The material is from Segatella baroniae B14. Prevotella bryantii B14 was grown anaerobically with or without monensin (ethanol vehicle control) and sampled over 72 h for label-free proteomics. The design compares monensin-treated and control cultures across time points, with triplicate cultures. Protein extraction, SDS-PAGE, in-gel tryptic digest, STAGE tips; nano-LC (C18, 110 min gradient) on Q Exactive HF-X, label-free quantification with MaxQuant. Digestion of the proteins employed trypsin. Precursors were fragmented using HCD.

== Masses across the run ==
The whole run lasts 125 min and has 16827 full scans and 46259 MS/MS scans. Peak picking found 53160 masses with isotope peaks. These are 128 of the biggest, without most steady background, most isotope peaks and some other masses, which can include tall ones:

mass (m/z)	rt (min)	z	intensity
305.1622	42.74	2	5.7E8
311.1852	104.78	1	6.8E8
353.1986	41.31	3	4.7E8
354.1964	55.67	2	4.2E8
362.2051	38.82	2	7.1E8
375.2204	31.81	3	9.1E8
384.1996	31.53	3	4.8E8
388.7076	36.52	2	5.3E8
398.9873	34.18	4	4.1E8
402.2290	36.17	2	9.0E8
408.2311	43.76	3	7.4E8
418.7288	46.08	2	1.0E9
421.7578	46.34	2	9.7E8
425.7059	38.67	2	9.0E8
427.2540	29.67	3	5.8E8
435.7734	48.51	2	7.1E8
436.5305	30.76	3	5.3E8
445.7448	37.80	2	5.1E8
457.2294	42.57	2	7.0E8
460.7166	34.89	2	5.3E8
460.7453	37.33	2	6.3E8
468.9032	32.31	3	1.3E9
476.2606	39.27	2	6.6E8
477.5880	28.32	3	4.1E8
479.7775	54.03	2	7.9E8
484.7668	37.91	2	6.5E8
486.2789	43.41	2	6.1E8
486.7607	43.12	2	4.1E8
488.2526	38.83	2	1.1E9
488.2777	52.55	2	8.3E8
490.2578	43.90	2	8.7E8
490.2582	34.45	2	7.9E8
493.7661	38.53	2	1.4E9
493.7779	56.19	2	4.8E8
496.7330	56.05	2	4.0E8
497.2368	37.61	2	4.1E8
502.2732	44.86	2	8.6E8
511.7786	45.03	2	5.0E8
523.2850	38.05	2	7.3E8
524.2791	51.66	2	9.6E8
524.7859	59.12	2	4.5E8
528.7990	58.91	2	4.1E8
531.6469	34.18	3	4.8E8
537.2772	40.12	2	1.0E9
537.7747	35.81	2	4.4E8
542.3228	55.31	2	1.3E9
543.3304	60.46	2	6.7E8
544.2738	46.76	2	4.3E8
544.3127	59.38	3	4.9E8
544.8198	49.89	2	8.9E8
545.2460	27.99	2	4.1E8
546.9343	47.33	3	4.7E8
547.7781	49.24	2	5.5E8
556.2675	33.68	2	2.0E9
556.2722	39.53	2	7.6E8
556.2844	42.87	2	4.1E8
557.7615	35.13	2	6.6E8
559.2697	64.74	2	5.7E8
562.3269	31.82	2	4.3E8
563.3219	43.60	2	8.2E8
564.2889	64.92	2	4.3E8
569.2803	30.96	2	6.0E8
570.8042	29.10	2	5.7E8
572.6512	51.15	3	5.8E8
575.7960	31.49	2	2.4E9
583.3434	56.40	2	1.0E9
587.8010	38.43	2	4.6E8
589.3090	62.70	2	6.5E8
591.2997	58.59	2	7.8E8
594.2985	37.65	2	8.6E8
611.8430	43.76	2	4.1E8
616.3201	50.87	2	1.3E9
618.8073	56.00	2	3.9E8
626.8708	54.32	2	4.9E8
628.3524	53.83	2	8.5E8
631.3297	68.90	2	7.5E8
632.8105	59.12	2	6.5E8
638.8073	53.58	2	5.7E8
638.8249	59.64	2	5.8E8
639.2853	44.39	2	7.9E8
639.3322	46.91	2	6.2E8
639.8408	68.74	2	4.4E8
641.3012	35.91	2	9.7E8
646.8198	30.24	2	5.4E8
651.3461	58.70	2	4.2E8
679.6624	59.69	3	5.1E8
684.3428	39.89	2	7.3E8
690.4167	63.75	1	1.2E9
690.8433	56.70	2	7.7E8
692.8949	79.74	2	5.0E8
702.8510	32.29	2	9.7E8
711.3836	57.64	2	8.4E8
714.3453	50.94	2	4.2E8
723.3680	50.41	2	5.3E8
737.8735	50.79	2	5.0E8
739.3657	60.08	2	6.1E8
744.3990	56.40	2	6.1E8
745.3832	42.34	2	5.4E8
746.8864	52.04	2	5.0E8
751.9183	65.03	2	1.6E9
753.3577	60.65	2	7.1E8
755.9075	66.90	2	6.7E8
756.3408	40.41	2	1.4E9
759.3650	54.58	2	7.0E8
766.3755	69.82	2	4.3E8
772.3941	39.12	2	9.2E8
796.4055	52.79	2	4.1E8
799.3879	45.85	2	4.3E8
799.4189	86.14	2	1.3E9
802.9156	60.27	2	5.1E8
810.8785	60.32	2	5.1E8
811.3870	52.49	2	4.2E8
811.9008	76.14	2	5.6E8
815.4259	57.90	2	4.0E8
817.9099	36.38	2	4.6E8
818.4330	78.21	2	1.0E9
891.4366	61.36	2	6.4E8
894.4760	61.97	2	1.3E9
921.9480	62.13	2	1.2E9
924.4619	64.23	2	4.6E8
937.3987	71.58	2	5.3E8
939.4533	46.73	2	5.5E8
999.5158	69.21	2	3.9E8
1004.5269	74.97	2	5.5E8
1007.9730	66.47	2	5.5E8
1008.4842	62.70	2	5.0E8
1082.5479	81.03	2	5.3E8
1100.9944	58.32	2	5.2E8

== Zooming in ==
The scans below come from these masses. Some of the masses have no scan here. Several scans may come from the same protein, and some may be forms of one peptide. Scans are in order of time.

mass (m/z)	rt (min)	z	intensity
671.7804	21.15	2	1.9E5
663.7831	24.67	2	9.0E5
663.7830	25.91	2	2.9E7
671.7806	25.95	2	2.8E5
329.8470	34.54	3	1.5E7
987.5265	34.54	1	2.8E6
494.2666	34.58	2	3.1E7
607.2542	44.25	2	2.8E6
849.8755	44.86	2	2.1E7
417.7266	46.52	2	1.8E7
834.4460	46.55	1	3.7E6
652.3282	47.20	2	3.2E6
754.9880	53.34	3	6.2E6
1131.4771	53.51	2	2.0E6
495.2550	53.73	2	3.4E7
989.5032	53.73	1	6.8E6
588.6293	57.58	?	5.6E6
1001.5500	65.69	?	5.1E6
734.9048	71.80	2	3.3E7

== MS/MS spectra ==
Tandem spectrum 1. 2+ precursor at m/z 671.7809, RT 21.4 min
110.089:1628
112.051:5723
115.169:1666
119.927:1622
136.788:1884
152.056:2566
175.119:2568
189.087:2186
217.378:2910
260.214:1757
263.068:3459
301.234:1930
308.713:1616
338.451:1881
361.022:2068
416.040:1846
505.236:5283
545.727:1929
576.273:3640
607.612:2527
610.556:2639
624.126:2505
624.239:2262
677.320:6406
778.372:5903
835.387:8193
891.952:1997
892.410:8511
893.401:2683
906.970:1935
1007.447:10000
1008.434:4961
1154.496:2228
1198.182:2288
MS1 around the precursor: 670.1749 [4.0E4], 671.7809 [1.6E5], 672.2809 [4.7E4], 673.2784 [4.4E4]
Ranked matches:
- TSM(ox)DGGTTATNDR: confident
Source protein: OmpA-related protein (PBR_2166, D8DWT8, Segatella baroniae)
Peak labels:
- 175.119: y1
- 189.087: b2
- 263.068: int. M(ox)D
- 505.236: y4
- 576.273: y5
- 677.320: y6
- 778.372: y7
- 835.387: y8
- 892.410: y9
- 1007.447: y10

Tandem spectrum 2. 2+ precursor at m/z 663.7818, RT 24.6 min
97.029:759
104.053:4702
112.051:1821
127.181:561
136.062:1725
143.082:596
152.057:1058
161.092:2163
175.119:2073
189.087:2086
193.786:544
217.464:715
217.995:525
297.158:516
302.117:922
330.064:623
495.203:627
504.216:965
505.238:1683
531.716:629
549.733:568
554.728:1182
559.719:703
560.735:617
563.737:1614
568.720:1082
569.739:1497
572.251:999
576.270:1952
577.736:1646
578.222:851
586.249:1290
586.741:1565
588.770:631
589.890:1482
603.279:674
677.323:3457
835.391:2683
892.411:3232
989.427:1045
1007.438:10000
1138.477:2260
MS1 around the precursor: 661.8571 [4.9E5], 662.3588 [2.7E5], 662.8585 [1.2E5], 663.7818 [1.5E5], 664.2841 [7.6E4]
Compared with scan 1, this peptide measures about 16.00 Da lighter. The peaks in common include that scan's b2, y1, y4, y5, y6, y8, y9 and y10.
Ranked matches:
- TSMDGGTTATNDR: confident
Source protein: OmpA-related protein (PBR_2166, D8DWT8, Segatella baroniae)
Peak labels:
- 104.053: imm(M)
- 161.092: a2
- 175.119: y1
- 189.087: b2
- 302.117: b3-H2O
- 504.216: y10++
- 505.238: y4
- 560.735: y11-H2O++
- 569.739: y11++
- 576.270: y5
- 677.323: y6
- 835.391: y8
- 892.411: y9
- 989.427: y10-H2O
- 1007.438: y10
- 1138.477: y11

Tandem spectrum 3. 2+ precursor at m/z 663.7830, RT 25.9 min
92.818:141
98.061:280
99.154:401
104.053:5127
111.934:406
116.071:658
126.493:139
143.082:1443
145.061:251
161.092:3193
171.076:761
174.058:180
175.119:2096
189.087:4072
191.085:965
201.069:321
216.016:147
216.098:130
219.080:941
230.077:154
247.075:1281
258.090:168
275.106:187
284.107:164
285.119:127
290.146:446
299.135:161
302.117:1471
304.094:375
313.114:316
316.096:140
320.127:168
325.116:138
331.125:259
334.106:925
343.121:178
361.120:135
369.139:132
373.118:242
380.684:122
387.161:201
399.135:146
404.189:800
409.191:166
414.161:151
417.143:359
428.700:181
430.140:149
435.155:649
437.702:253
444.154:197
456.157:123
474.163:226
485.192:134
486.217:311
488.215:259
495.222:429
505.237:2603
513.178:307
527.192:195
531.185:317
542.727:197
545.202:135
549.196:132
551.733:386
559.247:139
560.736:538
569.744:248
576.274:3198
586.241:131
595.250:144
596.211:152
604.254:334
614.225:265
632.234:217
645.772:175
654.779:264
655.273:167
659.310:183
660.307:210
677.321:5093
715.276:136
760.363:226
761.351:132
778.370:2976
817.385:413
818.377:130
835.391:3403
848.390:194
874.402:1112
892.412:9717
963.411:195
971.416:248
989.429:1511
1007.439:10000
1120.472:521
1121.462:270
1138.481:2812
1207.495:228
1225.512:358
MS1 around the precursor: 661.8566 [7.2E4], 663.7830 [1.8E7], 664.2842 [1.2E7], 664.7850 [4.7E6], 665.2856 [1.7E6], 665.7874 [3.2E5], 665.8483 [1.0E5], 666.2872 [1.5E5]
The same precursor as scan 2. Recurring here: scan 2's y4, y5, y6, y8, y9, y10, y11 and y11++.
Ranked matches:
- TSMDGGTTATNDR: confident
Source protein: OmpA-related protein (PBR_2166, D8DWT8, Segatella baroniae)
Peak labels:
- 104.053: imm(M)
- 161.092: a2
- 171.076: b2-H2O
- 175.119: y1
- 189.087: b2
- 191.085: int. SM-CO
- 201.069: int. SM-H2O
- 216.098: int. TN
- 219.080: int. SM
- 230.077: int. ND
- 247.075: int. MD
- 290.146: y2
- 302.117: b3-H2O
- 304.094: int. MDG
- 313.114: int. TND-H2O
- 316.096: int. SMD-H2O
- 320.127: b3
- 331.125: int. TND
- 334.106: int. SMD
- 361.120: int. MDGG
- 380.684: y7-H2O++
- 387.161: y3-NH3
- 404.189: y3
- 409.191: y8-H2O++
- 417.143: b4-H2O
- 435.155: b4
- 437.702: y9-H2O++
- 474.163: b5-H2O
- 488.215: y4-NH3
- 495.222: y10-H2O++
- 505.237: y4
- 531.185: b6-H2O
- 549.196: b6
- 559.247: y5-NH3
- 560.736: y11-H2O++
- 569.744: y11++
- 576.274: y5
- 604.254: y12-H2O++
- 632.234: b7-H2O
- 654.779: precursor-H2O++
- 655.273: precursor-NH3++
- 659.310: y6-H2O
- 677.321: y6
- 760.363: y7-H2O
- 778.370: y7
- 817.385: y8-H2O
- 835.391: y8
- 874.402: y9-H2O
- 892.412: y9
- 989.429: y10-H2O
- 1007.439: y10
- 1120.472: y11-H2O
- 1121.462: y11-NH3
- 1138.481: y11
- 1207.495: y12-H2O
- 1225.512: y12

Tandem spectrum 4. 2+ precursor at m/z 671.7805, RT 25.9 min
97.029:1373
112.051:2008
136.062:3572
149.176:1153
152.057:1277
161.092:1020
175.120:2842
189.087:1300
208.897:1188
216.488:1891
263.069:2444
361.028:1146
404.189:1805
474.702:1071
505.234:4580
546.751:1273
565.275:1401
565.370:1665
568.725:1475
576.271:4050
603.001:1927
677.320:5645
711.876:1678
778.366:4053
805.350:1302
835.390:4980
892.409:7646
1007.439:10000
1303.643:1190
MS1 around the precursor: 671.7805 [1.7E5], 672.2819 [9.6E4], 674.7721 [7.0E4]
Same precursor as scan 1, but 4 min later. Shared peaks include scan 1's y1, y4, y5, y6, y7, y8, y9 and y10.
Ranked matches:
- TSM(ox)DGGTTATNDR: confident
Source protein: OmpA-related protein (PBR_2166, D8DWT8, Segatella baroniae)
Peak labels:
- 161.092: a2
- 175.120: y1
- 189.087: b2
- 263.069: int. M(ox)D
- 404.189: y3
- 505.234: y4
- 568.725: y11-H2O++
- 576.271: y5
- 677.320: y6
- 778.366: y7
- 835.390: y8
- 892.409: y9
- 1007.439: y10

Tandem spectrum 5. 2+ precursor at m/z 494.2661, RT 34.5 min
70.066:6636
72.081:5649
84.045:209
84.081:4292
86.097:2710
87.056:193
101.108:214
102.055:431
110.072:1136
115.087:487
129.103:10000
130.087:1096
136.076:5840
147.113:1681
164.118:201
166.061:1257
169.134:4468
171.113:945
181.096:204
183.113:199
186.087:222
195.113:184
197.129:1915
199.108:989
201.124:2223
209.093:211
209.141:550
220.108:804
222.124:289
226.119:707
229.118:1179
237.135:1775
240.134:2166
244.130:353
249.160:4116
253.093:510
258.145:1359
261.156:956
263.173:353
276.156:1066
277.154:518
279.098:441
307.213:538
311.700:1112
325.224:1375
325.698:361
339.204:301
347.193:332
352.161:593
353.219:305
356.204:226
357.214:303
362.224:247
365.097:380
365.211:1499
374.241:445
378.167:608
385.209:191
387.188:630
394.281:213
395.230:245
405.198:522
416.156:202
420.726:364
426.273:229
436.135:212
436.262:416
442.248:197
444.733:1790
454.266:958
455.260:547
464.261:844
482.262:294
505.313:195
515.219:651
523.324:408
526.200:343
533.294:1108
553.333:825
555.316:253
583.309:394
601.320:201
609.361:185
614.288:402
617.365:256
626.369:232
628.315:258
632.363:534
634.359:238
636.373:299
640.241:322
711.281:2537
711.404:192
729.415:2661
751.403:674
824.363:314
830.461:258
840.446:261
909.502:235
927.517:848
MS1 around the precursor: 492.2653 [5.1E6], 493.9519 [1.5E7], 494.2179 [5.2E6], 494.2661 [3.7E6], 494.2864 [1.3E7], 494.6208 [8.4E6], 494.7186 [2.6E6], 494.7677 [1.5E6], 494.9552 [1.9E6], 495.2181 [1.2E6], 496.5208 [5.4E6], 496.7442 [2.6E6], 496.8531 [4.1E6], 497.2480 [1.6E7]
Ranked matches:
- VHDYVLNK: confident
Source protein: OmpA-related protein (PBR_2166, D8DWT8, Segatella baroniae)
Peak labels:
- 72.081: imm(V)
- 84.081: imm(K-NH3)
- 86.097: imm(L/I)
- 87.056: imm(N)
- 101.108: imm(K)
- 110.072: imm(H)
- 129.103: y1-H2O
- 130.087: y1-NH3
- 136.076: imm(Y)
- 147.113: y1
- 209.141: a2
- 237.135: b2
- 244.130: y2-NH3
- 261.156: y2
- 352.161: b3
- 357.214: y3-NH3
- 374.241: y3
- 378.167: int. DYV
- 416.156: int. HDY
- 444.733: y7++
- 614.288: b5
- 636.373: y5
- 751.403: y6

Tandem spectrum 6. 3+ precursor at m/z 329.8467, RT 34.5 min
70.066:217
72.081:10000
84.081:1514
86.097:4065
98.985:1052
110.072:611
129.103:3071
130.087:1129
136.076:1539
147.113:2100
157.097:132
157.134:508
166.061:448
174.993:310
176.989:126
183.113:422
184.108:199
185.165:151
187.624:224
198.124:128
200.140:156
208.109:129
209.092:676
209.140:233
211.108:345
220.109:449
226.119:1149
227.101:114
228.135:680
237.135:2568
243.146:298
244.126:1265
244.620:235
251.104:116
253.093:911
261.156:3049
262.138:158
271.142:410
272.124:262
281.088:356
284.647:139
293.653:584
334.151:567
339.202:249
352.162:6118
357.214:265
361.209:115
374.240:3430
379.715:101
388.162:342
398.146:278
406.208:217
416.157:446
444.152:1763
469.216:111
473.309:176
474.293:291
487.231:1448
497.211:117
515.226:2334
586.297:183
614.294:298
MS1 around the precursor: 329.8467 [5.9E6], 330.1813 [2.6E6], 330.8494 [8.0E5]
Same neutral mass as scan 5, at another charge and at about the same time. Shared peaks include scan 5's b2, b3, b5, y1, y2 and y3.
Ranked matches:
- VHDYVLNK: confident
Source protein: OmpA-related protein (PBR_2166, D8DWT8, Segatella baroniae)
Peak labels:
- 72.081: imm(V)
- 84.081: imm(K-NH3)
- 86.097: imm(L/I)
- 110.072: imm(H)
- 129.103: y1-H2O
- 130.087: y1-NH3
- 136.076: imm(Y)
- 147.113: y1
- 187.624: y3++
- 200.140: int. LN-CO
- 209.140: a2
- 228.135: int. LN
- 237.135: b2
- 243.146: y2-H2O
- 253.093: int. HD
- 261.156: y2
- 334.151: b3-H2O
- 352.162: b3
- 357.214: y3-NH3
- 374.240: y3
- 416.157: int. HDY
- 473.309: y4
- 487.231: a4
- 497.211: b4-H2O
- 515.226: b4
- 586.297: a5
- 614.294: b5

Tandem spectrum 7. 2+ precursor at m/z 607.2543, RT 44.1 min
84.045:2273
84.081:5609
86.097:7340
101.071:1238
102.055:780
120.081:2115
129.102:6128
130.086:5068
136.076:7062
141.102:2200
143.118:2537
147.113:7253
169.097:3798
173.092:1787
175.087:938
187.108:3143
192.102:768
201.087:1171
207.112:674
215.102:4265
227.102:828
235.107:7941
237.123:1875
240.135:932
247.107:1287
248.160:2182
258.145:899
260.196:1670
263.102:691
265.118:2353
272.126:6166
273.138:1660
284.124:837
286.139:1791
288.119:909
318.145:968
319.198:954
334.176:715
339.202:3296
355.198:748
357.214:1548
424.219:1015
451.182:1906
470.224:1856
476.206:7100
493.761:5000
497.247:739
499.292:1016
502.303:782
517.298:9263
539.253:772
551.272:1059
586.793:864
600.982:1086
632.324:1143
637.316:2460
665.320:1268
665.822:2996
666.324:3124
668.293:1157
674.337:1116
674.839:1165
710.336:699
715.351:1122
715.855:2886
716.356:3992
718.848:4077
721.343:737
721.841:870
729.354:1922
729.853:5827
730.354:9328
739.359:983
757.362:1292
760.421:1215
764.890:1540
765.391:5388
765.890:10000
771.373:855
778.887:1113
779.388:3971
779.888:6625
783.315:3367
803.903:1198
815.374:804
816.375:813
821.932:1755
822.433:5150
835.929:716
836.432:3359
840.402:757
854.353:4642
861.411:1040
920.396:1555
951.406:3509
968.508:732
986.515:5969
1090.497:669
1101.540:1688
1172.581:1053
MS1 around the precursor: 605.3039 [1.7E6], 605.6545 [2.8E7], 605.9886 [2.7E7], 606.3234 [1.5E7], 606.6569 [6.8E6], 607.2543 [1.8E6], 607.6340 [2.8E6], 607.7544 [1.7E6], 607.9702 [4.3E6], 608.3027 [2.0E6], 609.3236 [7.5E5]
Ranked matches:
- DFPADEDNYK: confident
Source protein: OmpA-related protein (PBR_2166, D8DWT8, Segatella baroniae)
Peak labels:
- 84.045: imm(E-H2O)
- 84.081: imm(K-NH3)
- 102.055: imm(E)
- 120.081: imm(F)
- 129.102: y1-H2O
- 130.086: y1-NH3
- 136.076: imm(Y)
- 147.113: y1
- 235.107: a2
- 263.102: b2
- 284.124: int. PAD
- 424.219: y3
- 476.206: y8++
- 668.293: y5
- 783.315: y6
- 854.353: y7
- 951.406: y8

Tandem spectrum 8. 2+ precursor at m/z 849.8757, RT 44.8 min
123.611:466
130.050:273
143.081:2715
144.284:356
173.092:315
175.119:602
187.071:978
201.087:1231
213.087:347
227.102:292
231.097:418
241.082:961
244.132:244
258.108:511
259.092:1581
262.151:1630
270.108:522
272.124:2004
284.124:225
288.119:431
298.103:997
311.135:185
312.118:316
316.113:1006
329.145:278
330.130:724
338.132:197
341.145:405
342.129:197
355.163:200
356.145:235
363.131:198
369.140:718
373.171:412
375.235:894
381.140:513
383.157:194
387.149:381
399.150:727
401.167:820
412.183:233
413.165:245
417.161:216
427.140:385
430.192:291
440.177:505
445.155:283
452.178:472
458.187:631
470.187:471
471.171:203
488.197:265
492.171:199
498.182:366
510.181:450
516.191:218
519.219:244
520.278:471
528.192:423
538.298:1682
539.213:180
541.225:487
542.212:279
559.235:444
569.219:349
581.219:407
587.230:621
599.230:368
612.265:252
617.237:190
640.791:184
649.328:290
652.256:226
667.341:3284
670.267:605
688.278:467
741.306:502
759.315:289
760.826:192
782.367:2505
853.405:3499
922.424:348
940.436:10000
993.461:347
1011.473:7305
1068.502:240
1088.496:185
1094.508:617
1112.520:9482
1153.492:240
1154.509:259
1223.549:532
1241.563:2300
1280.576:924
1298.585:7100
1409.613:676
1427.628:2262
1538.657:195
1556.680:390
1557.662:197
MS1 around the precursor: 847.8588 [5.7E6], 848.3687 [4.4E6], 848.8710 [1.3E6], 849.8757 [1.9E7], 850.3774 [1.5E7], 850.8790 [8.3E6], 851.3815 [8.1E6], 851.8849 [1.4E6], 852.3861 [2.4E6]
Ranked matches:
- AAEEGETASADEYISR: confident
Source protein: OmpA-related protein (PBR_2166, D8DWT8, Segatella baroniae)
Peak labels:
- 143.081: b2
- 173.092: int. TA
- 175.119: y1
- 187.071: int. EG
- 201.087: int. AE
- 213.087: int. ET-H2O
- 231.097: int. ET
- 241.082: int. EE-H2O
- 244.132: a3
- 259.092: int. EE
- 262.151: y2
- 270.108: int. GET-H2O
- 272.124: b3
- 288.119: int. GET
- 298.103: int. EEG-H2O
- 312.118: int. AEE-H2O
- 316.113: int. EEG
- 330.130: int. AEE
- 373.171: a4
- 375.235: y3
- 383.157: b4-H2O
- 387.149: int. AEEG
- 401.167: b4
- 417.161: int. EGET
- 430.192: a5
- 440.177: b5-H2O
- 445.155: int. EEGE
- 458.187: b5
- 538.298: y4
- 559.235: a6
- 569.219: b6-H2O
- 587.230: b6
- 640.791: y12-H2O++
- 649.328: y5-H2O
- 667.341: y5
- 670.267: b7-H2O
- 688.278: b7
- 741.306: b8-H2O
- 759.315: b8
- 782.367: y6
- 853.405: y7
- 922.424: y8-H2O
- 940.436: y8
- 993.461: y9-H2O
- 1011.473: y9
- 1094.508: y10-H2O
- 1112.520: y10
- 1223.549: y11-H2O
- 1241.563: y11
- 1280.576: y12-H2O
- 1298.585: y12
- 1409.613: y13-H2O
- 1427.628: y13
- 1538.657: y14-H2O
- 1556.680: y14

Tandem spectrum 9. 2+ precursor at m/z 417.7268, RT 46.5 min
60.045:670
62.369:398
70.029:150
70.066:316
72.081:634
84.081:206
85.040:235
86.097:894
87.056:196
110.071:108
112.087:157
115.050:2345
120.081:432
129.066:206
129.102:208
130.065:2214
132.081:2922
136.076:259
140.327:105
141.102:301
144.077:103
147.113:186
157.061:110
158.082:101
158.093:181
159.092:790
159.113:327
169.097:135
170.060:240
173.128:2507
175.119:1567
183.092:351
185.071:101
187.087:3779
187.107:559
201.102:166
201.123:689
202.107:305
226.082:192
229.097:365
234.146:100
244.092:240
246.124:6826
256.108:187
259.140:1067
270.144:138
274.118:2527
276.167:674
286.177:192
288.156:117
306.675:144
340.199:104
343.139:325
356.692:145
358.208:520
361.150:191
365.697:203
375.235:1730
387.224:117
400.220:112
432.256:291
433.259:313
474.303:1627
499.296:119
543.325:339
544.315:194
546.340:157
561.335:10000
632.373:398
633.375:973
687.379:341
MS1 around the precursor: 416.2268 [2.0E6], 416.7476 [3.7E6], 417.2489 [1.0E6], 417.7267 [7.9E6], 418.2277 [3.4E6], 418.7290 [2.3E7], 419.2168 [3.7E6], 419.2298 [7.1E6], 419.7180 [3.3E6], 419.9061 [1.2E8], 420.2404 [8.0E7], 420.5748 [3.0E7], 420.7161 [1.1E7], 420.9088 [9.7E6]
Ranked matches:
- SWSVVTR: confident
Source protein: OmpA-related protein (PBR_2166, D8DWT8, Segatella baroniae)
Peak labels:
- 60.045: a1
- 72.081: imm(V)
- 112.087: imm(R-NH3)
- 158.093: y1-NH3
- 159.092: imm(W)
- 159.113: int. SV-CO
- 169.097: int. SV-H2O
- 173.128: int. VT-CO
- 175.119: y1
- 187.107: int. SV
- 201.123: int. VT
- 246.124: a2
- 256.108: b2-H2O
- 259.140: y2-NH3
- 274.118: b2
- 276.167: y2
- 286.177: int. SVV
- 343.139: b3-H2O
- 358.208: y3-NH3
- 361.150: b3
- 365.697: y6-NH3++
- 375.235: y3
- 387.224: int. SVVT
- 474.303: y4
- 543.325: y5-H2O
- 561.335: y5

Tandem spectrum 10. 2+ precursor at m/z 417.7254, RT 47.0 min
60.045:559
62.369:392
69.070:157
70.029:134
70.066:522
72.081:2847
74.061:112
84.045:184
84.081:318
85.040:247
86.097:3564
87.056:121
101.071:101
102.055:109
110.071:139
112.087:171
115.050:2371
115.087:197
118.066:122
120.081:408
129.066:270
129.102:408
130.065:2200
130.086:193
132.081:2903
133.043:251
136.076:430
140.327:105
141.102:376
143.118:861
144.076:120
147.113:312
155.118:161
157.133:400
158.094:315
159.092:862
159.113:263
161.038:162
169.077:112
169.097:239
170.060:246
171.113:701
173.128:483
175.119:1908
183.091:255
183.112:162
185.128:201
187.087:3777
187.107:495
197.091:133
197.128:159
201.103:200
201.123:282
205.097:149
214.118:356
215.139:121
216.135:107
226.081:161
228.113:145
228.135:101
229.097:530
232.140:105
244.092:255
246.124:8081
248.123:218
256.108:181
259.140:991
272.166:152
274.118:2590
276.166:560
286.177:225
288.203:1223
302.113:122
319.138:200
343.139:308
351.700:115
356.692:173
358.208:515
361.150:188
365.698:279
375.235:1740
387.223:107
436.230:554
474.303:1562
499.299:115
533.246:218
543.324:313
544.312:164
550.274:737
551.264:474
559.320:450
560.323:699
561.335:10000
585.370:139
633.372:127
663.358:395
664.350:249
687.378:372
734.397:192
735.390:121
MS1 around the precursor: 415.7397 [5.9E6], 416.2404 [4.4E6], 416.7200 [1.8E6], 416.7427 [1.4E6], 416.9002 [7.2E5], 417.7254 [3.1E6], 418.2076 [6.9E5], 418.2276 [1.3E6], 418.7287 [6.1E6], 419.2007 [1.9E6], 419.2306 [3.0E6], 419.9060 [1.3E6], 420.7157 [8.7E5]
The same precursor as scan 9. Shared peaks include that scan's b2, b3, y1, y2, y3, y4 and y5.
Ranked matches:
- SWSVVTR: confident
Source protein: OmpA-related protein (PBR_2166, D8DWT8, Segatella baroniae)
Peak labels:
- 60.045: a1
- 72.081: imm(V)
- 74.061: imm(T)
- 112.087: imm(R-NH3)
- 158.094: y1-NH3
- 159.092: imm(W)
- 159.113: int. SV-CO
- 169.097: int. SV-H2O
- 173.128: int. VT-CO
- 175.119: y1
- 183.112: int. VT-H2O
- 187.107: int. SV
- 201.123: int. VT
- 246.124: a2
- 256.108: b2-H2O
- 259.140: y2-NH3
- 272.166: y5-H2O++
- 274.118: b2
- 276.166: y2
- 286.177: int. SVV
- 343.139: b3-H2O
- 358.208: y3-NH3
- 361.150: b3
- 365.698: y6-NH3++
- 375.235: y3
- 387.223: int. SVVT
- 474.303: y4
- 543.324: y5-H2O
- 544.312: y5-NH3
- 561.335: y5

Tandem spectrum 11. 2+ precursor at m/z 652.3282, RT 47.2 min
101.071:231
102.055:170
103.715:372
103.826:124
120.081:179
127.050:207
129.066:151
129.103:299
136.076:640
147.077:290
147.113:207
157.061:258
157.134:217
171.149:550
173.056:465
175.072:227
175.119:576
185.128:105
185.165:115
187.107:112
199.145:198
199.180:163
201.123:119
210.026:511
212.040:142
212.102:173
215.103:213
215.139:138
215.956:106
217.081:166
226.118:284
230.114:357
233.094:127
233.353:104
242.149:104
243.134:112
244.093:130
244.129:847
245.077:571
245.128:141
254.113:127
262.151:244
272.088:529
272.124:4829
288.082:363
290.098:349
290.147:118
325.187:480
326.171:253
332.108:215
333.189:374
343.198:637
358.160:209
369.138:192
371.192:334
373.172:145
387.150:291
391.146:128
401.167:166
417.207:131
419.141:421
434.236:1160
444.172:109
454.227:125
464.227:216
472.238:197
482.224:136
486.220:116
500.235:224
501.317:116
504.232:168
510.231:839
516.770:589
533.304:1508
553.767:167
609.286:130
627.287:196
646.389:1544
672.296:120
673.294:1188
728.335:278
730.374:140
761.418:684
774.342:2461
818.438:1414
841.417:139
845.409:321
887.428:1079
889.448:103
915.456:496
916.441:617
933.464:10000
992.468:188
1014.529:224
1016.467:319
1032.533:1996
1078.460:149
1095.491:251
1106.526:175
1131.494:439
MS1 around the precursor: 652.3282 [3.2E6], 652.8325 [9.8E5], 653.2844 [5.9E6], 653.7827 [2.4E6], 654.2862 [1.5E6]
Ranked matches:
- GDVVDGDIVTASR: confident
Source protein: OmpA-related protein (PBR_2166, D8DWT8, Segatella baroniae)
Peak labels:
- 171.149: int. VV-CO
- 173.056: b2
- 175.119: y1
- 187.107: int. DV-CO
- 199.145: int. VV
- 201.123: int. VT
- 215.103: int. DV
- 244.129: a3
- 245.128: y2-NH3
- 254.113: b3-H2O
- 262.151: y2
- 272.124: b3
- 288.082: int. DGD
- 333.189: y3
- 343.198: a4
- 371.192: b4
- 387.150: int. VDGD
- 401.167: int. DGDI
- 417.207: y4-NH3
- 434.236: y4
- 486.220: b5
- 516.770: y10++
- 533.304: y5
- 646.389: y6
- 761.418: y7
- 818.438: y8
- 915.456: y9-H2O
- 916.441: y9-NH3
- 933.464: y9
- 1014.529: y10-H2O
- 1032.533: y10

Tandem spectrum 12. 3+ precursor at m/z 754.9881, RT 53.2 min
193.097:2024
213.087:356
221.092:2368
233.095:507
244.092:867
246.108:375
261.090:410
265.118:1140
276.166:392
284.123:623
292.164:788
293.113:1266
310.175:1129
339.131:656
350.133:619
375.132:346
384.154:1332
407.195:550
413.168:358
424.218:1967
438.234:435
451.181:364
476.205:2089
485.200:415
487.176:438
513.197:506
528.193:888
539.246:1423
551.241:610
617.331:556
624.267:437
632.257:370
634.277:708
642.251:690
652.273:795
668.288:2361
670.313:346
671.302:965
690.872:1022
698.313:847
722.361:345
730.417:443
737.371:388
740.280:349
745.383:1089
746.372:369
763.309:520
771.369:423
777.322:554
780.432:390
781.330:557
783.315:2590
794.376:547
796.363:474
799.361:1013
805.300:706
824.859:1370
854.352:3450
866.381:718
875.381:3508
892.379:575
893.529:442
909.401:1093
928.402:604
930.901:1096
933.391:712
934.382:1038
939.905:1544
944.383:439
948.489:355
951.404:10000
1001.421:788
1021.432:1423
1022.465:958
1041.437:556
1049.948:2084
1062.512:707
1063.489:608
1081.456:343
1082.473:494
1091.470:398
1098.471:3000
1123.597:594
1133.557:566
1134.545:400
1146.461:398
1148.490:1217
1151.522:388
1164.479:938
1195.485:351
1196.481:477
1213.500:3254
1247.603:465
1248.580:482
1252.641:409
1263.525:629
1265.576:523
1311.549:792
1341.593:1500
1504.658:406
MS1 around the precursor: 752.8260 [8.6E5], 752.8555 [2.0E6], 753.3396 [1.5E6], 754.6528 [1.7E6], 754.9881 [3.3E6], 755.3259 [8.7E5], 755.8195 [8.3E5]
Ranked matches:
- YGYETGSYKDFPADEDNYK picked at isotope +1: confident
Source protein: OmpA-related protein (PBR_2166, D8DWT8, Segatella baroniae)
Peak labels:
- 193.097: a2
- 221.092: b2
- 246.108: int. TGS
- 265.118: int. YE-CO
- 284.123: int. PAD
- 292.164: y2-H2O
- 293.113: int. YE
- 310.175: y2
- 350.133: int. GYE
- 384.154: b3
- 407.195: y3-NH3
- 413.168: int. PADE
- 424.218: y3
- 451.181: int. GYET
- 476.205: y8++
- 485.200: a4
- 513.197: b4
- 528.193: int. PADED
- 539.246: y4
- 668.288: y5
- 671.302: y11++
- 740.280: b7-H2O
- 783.315: y6
- 824.859: y14++
- 854.352: y7
- 866.381: y15-H2O++
- 875.381: y15++
- 930.901: y16-H2O++
- 933.391: y8-H2O
- 934.382: y8-NH3
- 939.905: y16++
- 951.404: y8
- 1021.432: y17++
- 1041.437: y18-NH3++
- 1049.948: y18++
- 1098.471: y9
- 1146.461: b10-H2O
- 1164.479: b10
- 1195.485: y10-H2O
- 1196.481: y10-NH3
- 1213.500: y10
- 1311.549: b11
- 1341.593: y11
- 1504.658: y12

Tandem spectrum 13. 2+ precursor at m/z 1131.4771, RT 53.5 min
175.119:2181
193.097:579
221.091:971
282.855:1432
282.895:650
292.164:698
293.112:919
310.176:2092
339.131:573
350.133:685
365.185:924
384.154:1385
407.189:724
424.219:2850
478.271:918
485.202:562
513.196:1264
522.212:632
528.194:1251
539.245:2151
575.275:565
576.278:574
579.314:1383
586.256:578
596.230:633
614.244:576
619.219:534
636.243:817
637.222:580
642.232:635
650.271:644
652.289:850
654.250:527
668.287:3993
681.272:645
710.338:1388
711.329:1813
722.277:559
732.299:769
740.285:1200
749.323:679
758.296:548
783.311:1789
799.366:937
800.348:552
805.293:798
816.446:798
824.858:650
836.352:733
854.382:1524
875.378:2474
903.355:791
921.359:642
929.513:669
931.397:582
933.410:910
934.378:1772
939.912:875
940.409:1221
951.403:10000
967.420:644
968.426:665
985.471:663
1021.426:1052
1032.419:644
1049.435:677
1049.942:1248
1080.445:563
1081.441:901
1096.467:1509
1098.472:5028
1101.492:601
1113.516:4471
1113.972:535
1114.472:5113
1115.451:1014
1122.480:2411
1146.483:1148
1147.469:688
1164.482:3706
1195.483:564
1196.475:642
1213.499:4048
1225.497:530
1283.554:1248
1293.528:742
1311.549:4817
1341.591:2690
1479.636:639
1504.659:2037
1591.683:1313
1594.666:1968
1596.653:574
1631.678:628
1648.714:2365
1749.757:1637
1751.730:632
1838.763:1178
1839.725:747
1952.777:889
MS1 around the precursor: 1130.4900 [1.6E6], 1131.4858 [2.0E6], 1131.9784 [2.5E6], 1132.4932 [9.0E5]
Compared with scan 7, the neutral mass is about 1048.45 Da heavier. Recurring here: that scan's y3, y5, y6 and y8. Shifted by that mass: scan 7's b2 to 1311.549 (b11 here).
Ranked matches:
- YGYETGSYKDFPADEDNYK: confident
Source protein: OmpA-related protein (PBR_2166, D8DWT8, Segatella baroniae)
Peak labels:
- 193.097: a2
- 221.091: b2
- 292.164: y2-H2O
- 293.112: int. YE
- 310.176: y2
- 350.133: int. GYE
- 384.154: b3
- 407.189: y3-NH3
- 424.219: y3
- 485.202: a4
- 513.196: b4
- 522.212: y4-NH3
- 528.194: int. PADED
- 539.245: y4
- 596.230: b5-H2O
- 614.244: b5
- 642.232: int. PADEDN
- 650.271: y5-H2O
- 668.287: y5
- 740.285: b7-H2O
- 758.296: b7
- 783.311: y6
- 824.858: y14++
- 875.378: y15++
- 903.355: b8-H2O
- 921.359: b8
- 931.397: y16-NH3++
- 934.378: y8-NH3
- 951.403: y8
- 1021.426: y17++
- 1032.419: b9-NH3
- 1049.942: y18++
- 1081.441: y9-NH3
- 1098.472: y9
- 1122.480: precursor-H2O++
- 1164.482: b10
- 1195.483: y10-H2O
- 1196.475: y10-NH3
- 1213.499: y10
- 1283.554: a11
- 1293.528: b11-H2O
- 1311.549: b11
- 1341.591: y11
- 1479.636: b13
- 1504.659: y12
- 1591.683: y13
- 1594.666: b14
- 1631.678: y14-NH3
- 1648.714: y14
- 1749.757: y15
- 1952.777: b17

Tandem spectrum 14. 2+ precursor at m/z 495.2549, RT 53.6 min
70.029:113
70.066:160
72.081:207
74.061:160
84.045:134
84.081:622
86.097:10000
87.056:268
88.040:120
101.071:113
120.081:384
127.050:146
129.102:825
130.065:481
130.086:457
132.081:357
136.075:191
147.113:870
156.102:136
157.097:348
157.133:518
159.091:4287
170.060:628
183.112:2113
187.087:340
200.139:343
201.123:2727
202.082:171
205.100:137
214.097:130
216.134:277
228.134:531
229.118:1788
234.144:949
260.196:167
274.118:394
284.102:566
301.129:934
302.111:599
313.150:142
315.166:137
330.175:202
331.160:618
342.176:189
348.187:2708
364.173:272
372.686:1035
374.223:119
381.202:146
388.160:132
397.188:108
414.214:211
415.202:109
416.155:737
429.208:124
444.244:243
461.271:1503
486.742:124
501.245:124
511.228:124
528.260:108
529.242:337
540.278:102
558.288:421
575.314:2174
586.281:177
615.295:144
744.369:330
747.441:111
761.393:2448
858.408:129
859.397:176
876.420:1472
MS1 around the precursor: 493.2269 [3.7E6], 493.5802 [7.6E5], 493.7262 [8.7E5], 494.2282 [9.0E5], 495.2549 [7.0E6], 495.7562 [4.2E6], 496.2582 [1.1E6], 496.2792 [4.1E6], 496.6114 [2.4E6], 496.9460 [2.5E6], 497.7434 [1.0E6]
Ranked matches:
- LDWNINSK: confident
Source protein: OmpA-related protein (PBR_2166, D8DWT8, Segatella baroniae)
Peak labels:
- 84.081: imm(K-NH3)
- 86.097: imm(L/I)
- 87.056: imm(N)
- 88.040: imm(D)
- 129.102: y1-H2O
- 130.086: y1-NH3
- 147.113: y1
- 159.091: imm(W)
- 200.139: int. NI-CO
- 201.123: a2
- 202.082: int. NS
- 216.134: y2-H2O
- 228.134: int. NI
- 229.118: b2
- 234.144: y2
- 274.118: int. DW-CO
- 301.129: int. WN
- 302.111: int. DW
- 315.166: int. INS
- 330.175: y3-H2O
- 331.160: y3-NH3
- 342.176: int. NIN
- 348.187: y3
- 372.686: y6-NH3++
- 381.202: y6++
- 397.188: b3-H2O
- 414.214: int. WNI
- 416.155: int. DWN
- 429.208: int. NINS
- 444.244: y4-NH3
- 461.271: y4
- 486.742: precursor-NH3++
- 501.245: a4
- 511.228: b4-H2O
- 529.242: b4
- 558.288: y5-NH3
- 575.314: y5
- 744.369: y6-NH3
- 761.393: y6
- 858.408: y7-H2O
- 859.397: y7-NH3
- 876.420: y7

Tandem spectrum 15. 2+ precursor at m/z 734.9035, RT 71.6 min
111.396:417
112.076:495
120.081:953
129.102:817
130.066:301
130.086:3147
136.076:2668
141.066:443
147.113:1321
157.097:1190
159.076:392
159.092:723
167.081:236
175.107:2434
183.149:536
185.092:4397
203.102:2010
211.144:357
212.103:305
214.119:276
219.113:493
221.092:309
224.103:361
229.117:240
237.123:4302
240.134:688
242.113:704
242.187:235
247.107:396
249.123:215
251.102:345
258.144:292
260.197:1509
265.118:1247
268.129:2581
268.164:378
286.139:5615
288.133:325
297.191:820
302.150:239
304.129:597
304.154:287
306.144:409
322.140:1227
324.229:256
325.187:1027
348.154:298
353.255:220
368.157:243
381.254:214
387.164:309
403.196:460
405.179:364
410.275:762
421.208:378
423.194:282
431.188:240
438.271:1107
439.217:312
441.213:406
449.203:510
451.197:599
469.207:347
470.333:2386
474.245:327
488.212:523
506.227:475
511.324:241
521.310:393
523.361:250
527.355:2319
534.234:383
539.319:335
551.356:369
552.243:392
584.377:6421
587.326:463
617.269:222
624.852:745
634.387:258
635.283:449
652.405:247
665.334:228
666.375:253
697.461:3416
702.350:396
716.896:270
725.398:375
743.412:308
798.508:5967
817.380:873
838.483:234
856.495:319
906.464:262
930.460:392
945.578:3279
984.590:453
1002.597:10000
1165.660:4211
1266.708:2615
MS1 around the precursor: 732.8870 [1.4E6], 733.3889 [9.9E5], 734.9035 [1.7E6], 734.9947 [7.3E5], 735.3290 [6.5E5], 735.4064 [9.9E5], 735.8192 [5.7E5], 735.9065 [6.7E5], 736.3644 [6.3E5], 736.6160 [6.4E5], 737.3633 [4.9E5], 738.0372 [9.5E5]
Ranked matches:
- TTTYGFTLGGPIIK: confident
Source protein: OmpA-related protein (PBR_2166, D8DWT8, Segatella baroniae)
Peak labels:
- 120.081: imm(F)
- 129.102: y1-H2O
- 130.086: y1-NH3
- 136.076: imm(Y)
- 147.113: y1
- 175.107: a2
- 183.149: int. PI-CO
- 185.092: b2-H2O
- 203.102: b2
- 211.144: int. PI
- 212.103: int. GGP
- 221.092: int. YG
- 237.123: int. TY-CO
- 242.187: y2-H2O
- 247.107: int. TY-H2O
- 249.123: int. FT
- 260.197: y2
- 265.118: int. TY
- 268.164: int. GPI
- 286.139: b3-H2O
- 288.133: int. GFT-H2O
- 304.129: int. TYG-H2O
- 306.144: int. GFT
- 322.140: int. TYG
- 324.229: int. PII
- 325.187: int. LGGP
- 449.203: b4-H2O
- 469.207: int. TYGF
- 470.333: y4
- 506.227: b5-H2O
- 527.355: y5
- 584.377: y6
- 624.852: y12-H2O++
- 697.461: y7
- 798.508: y8
- 945.578: y9
- 984.590: y10-H2O
- 1002.597: y10
- 1165.660: y11
- 1266.708: y12
Another precursor seems to contribute: YSDGDVYTGQWLDDIQNGR, 3+, precursor 734.66. Ions: b2 251.102, y4 474.245, y5 587.326, y6 702.350, y7 817.380, y8 930.460

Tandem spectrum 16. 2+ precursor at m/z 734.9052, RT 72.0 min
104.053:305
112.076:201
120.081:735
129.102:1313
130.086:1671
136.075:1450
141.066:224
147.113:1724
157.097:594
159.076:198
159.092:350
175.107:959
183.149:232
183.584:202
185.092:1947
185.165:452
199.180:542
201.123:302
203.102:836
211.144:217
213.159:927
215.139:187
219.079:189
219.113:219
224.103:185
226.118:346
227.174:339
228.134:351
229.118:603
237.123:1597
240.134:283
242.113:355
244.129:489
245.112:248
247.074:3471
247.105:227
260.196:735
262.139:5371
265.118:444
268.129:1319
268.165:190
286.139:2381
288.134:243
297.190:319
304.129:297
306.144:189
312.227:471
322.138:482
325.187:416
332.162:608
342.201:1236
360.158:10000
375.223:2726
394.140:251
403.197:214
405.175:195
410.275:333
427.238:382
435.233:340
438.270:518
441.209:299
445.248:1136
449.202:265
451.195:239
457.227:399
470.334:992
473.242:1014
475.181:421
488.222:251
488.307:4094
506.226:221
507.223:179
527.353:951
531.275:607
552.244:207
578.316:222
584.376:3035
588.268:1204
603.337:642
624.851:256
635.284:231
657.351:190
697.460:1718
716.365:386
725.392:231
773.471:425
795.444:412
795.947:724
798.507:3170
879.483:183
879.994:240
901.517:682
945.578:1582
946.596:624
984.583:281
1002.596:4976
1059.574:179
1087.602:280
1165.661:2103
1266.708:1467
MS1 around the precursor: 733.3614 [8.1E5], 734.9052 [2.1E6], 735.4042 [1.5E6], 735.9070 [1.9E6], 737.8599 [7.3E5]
Same precursor as scan 15 and at about the same time. The peaks in common include that scan's y5, y6, y7, y8, y9, y10, y11 and y12.
Ranked matches:
- TTTYGFTLGGPIIK: confident
Source protein: OmpA-related protein (PBR_2166, D8DWT8, Segatella baroniae)
Peak labels:
- 120.081: imm(F)
- 129.102: y1-H2O
- 130.086: y1-NH3
- 136.075: imm(Y)
- 147.113: y1
- 175.107: a2
- 185.092: b2-H2O
- 203.102: b2
- 228.134: int. LGG
- 260.196: y2
- 268.165: int. GPI
- 286.139: b3-H2O
- 288.134: int. GFT-H2O
- 304.129: int. TYG-H2O
- 306.144: int. GFT
- 322.138: int. TYG
- 325.187: int. LGGP
- 449.202: b4-H2O
- 470.334: y4
- 506.226: b5-H2O
- 527.353: y5
- 584.376: y6
- 624.851: y12-H2O++
- 697.460: y7
- 798.507: y8
- 945.578: y9
- 984.583: y10-H2O
- 1002.596: y10
- 1165.661: y11
- 1266.708: y12

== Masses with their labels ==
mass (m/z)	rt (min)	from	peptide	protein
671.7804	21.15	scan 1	TSM(ox)DGGTTATNDR	OmpA-related protein (D8DWT8)
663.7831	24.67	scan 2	TSMDGGTTATNDR	OmpA-related protein (D8DWT8)
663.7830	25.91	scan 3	TSMDGGTTATNDR	OmpA-related protein (D8DWT8)
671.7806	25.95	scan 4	TSM(ox)DGGTTATNDR	OmpA-related protein (D8DWT8)
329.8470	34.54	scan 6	VHDYVLNK	OmpA-related protein (D8DWT8)
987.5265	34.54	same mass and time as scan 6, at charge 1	VHDYVLNK	OmpA-related protein (D8DWT8)
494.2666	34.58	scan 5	VHDYVLNK	OmpA-related protein (D8DWT8)
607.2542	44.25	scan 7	DFPADEDNYK	OmpA-related protein (D8DWT8)
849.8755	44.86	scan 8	AAEEGETASADEYISR	OmpA-related protein (D8DWT8)
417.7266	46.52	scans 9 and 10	SWSVVTR	OmpA-related protein (D8DWT8)
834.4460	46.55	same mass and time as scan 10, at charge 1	SWSVVTR	OmpA-related protein (D8DWT8)
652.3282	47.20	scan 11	GDVVDGDIVTASR	OmpA-related protein (D8DWT8)
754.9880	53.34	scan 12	YGYETGSYKDFPADEDNYK picked at isotope +1	OmpA-related protein (D8DWT8)
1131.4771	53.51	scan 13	YGYETGSYKDFPADEDNYK	OmpA-related protein (D8DWT8)
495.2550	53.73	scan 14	LDWNINSK	OmpA-related protein (D8DWT8)
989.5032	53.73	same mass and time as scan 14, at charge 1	LDWNINSK	OmpA-related protein (D8DWT8)
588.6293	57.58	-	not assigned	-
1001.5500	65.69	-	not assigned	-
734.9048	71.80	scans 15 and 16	TTTYGFTLGGPIIK	OmpA-related protein (D8DWT8)

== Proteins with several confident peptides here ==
- Scans 1, 2, 3, 4, 5, 6, 7, 8, 9, 10, 11, 12, 13, 14, 15 and 16: 9 peptides of OmpA-related protein (PBR_2166, D8DWT8, Segatella baroniae). These scans cover residues 255-267, 272-285, 308-323, 332-358, 363-370 and 384-403 of its 1089 residues.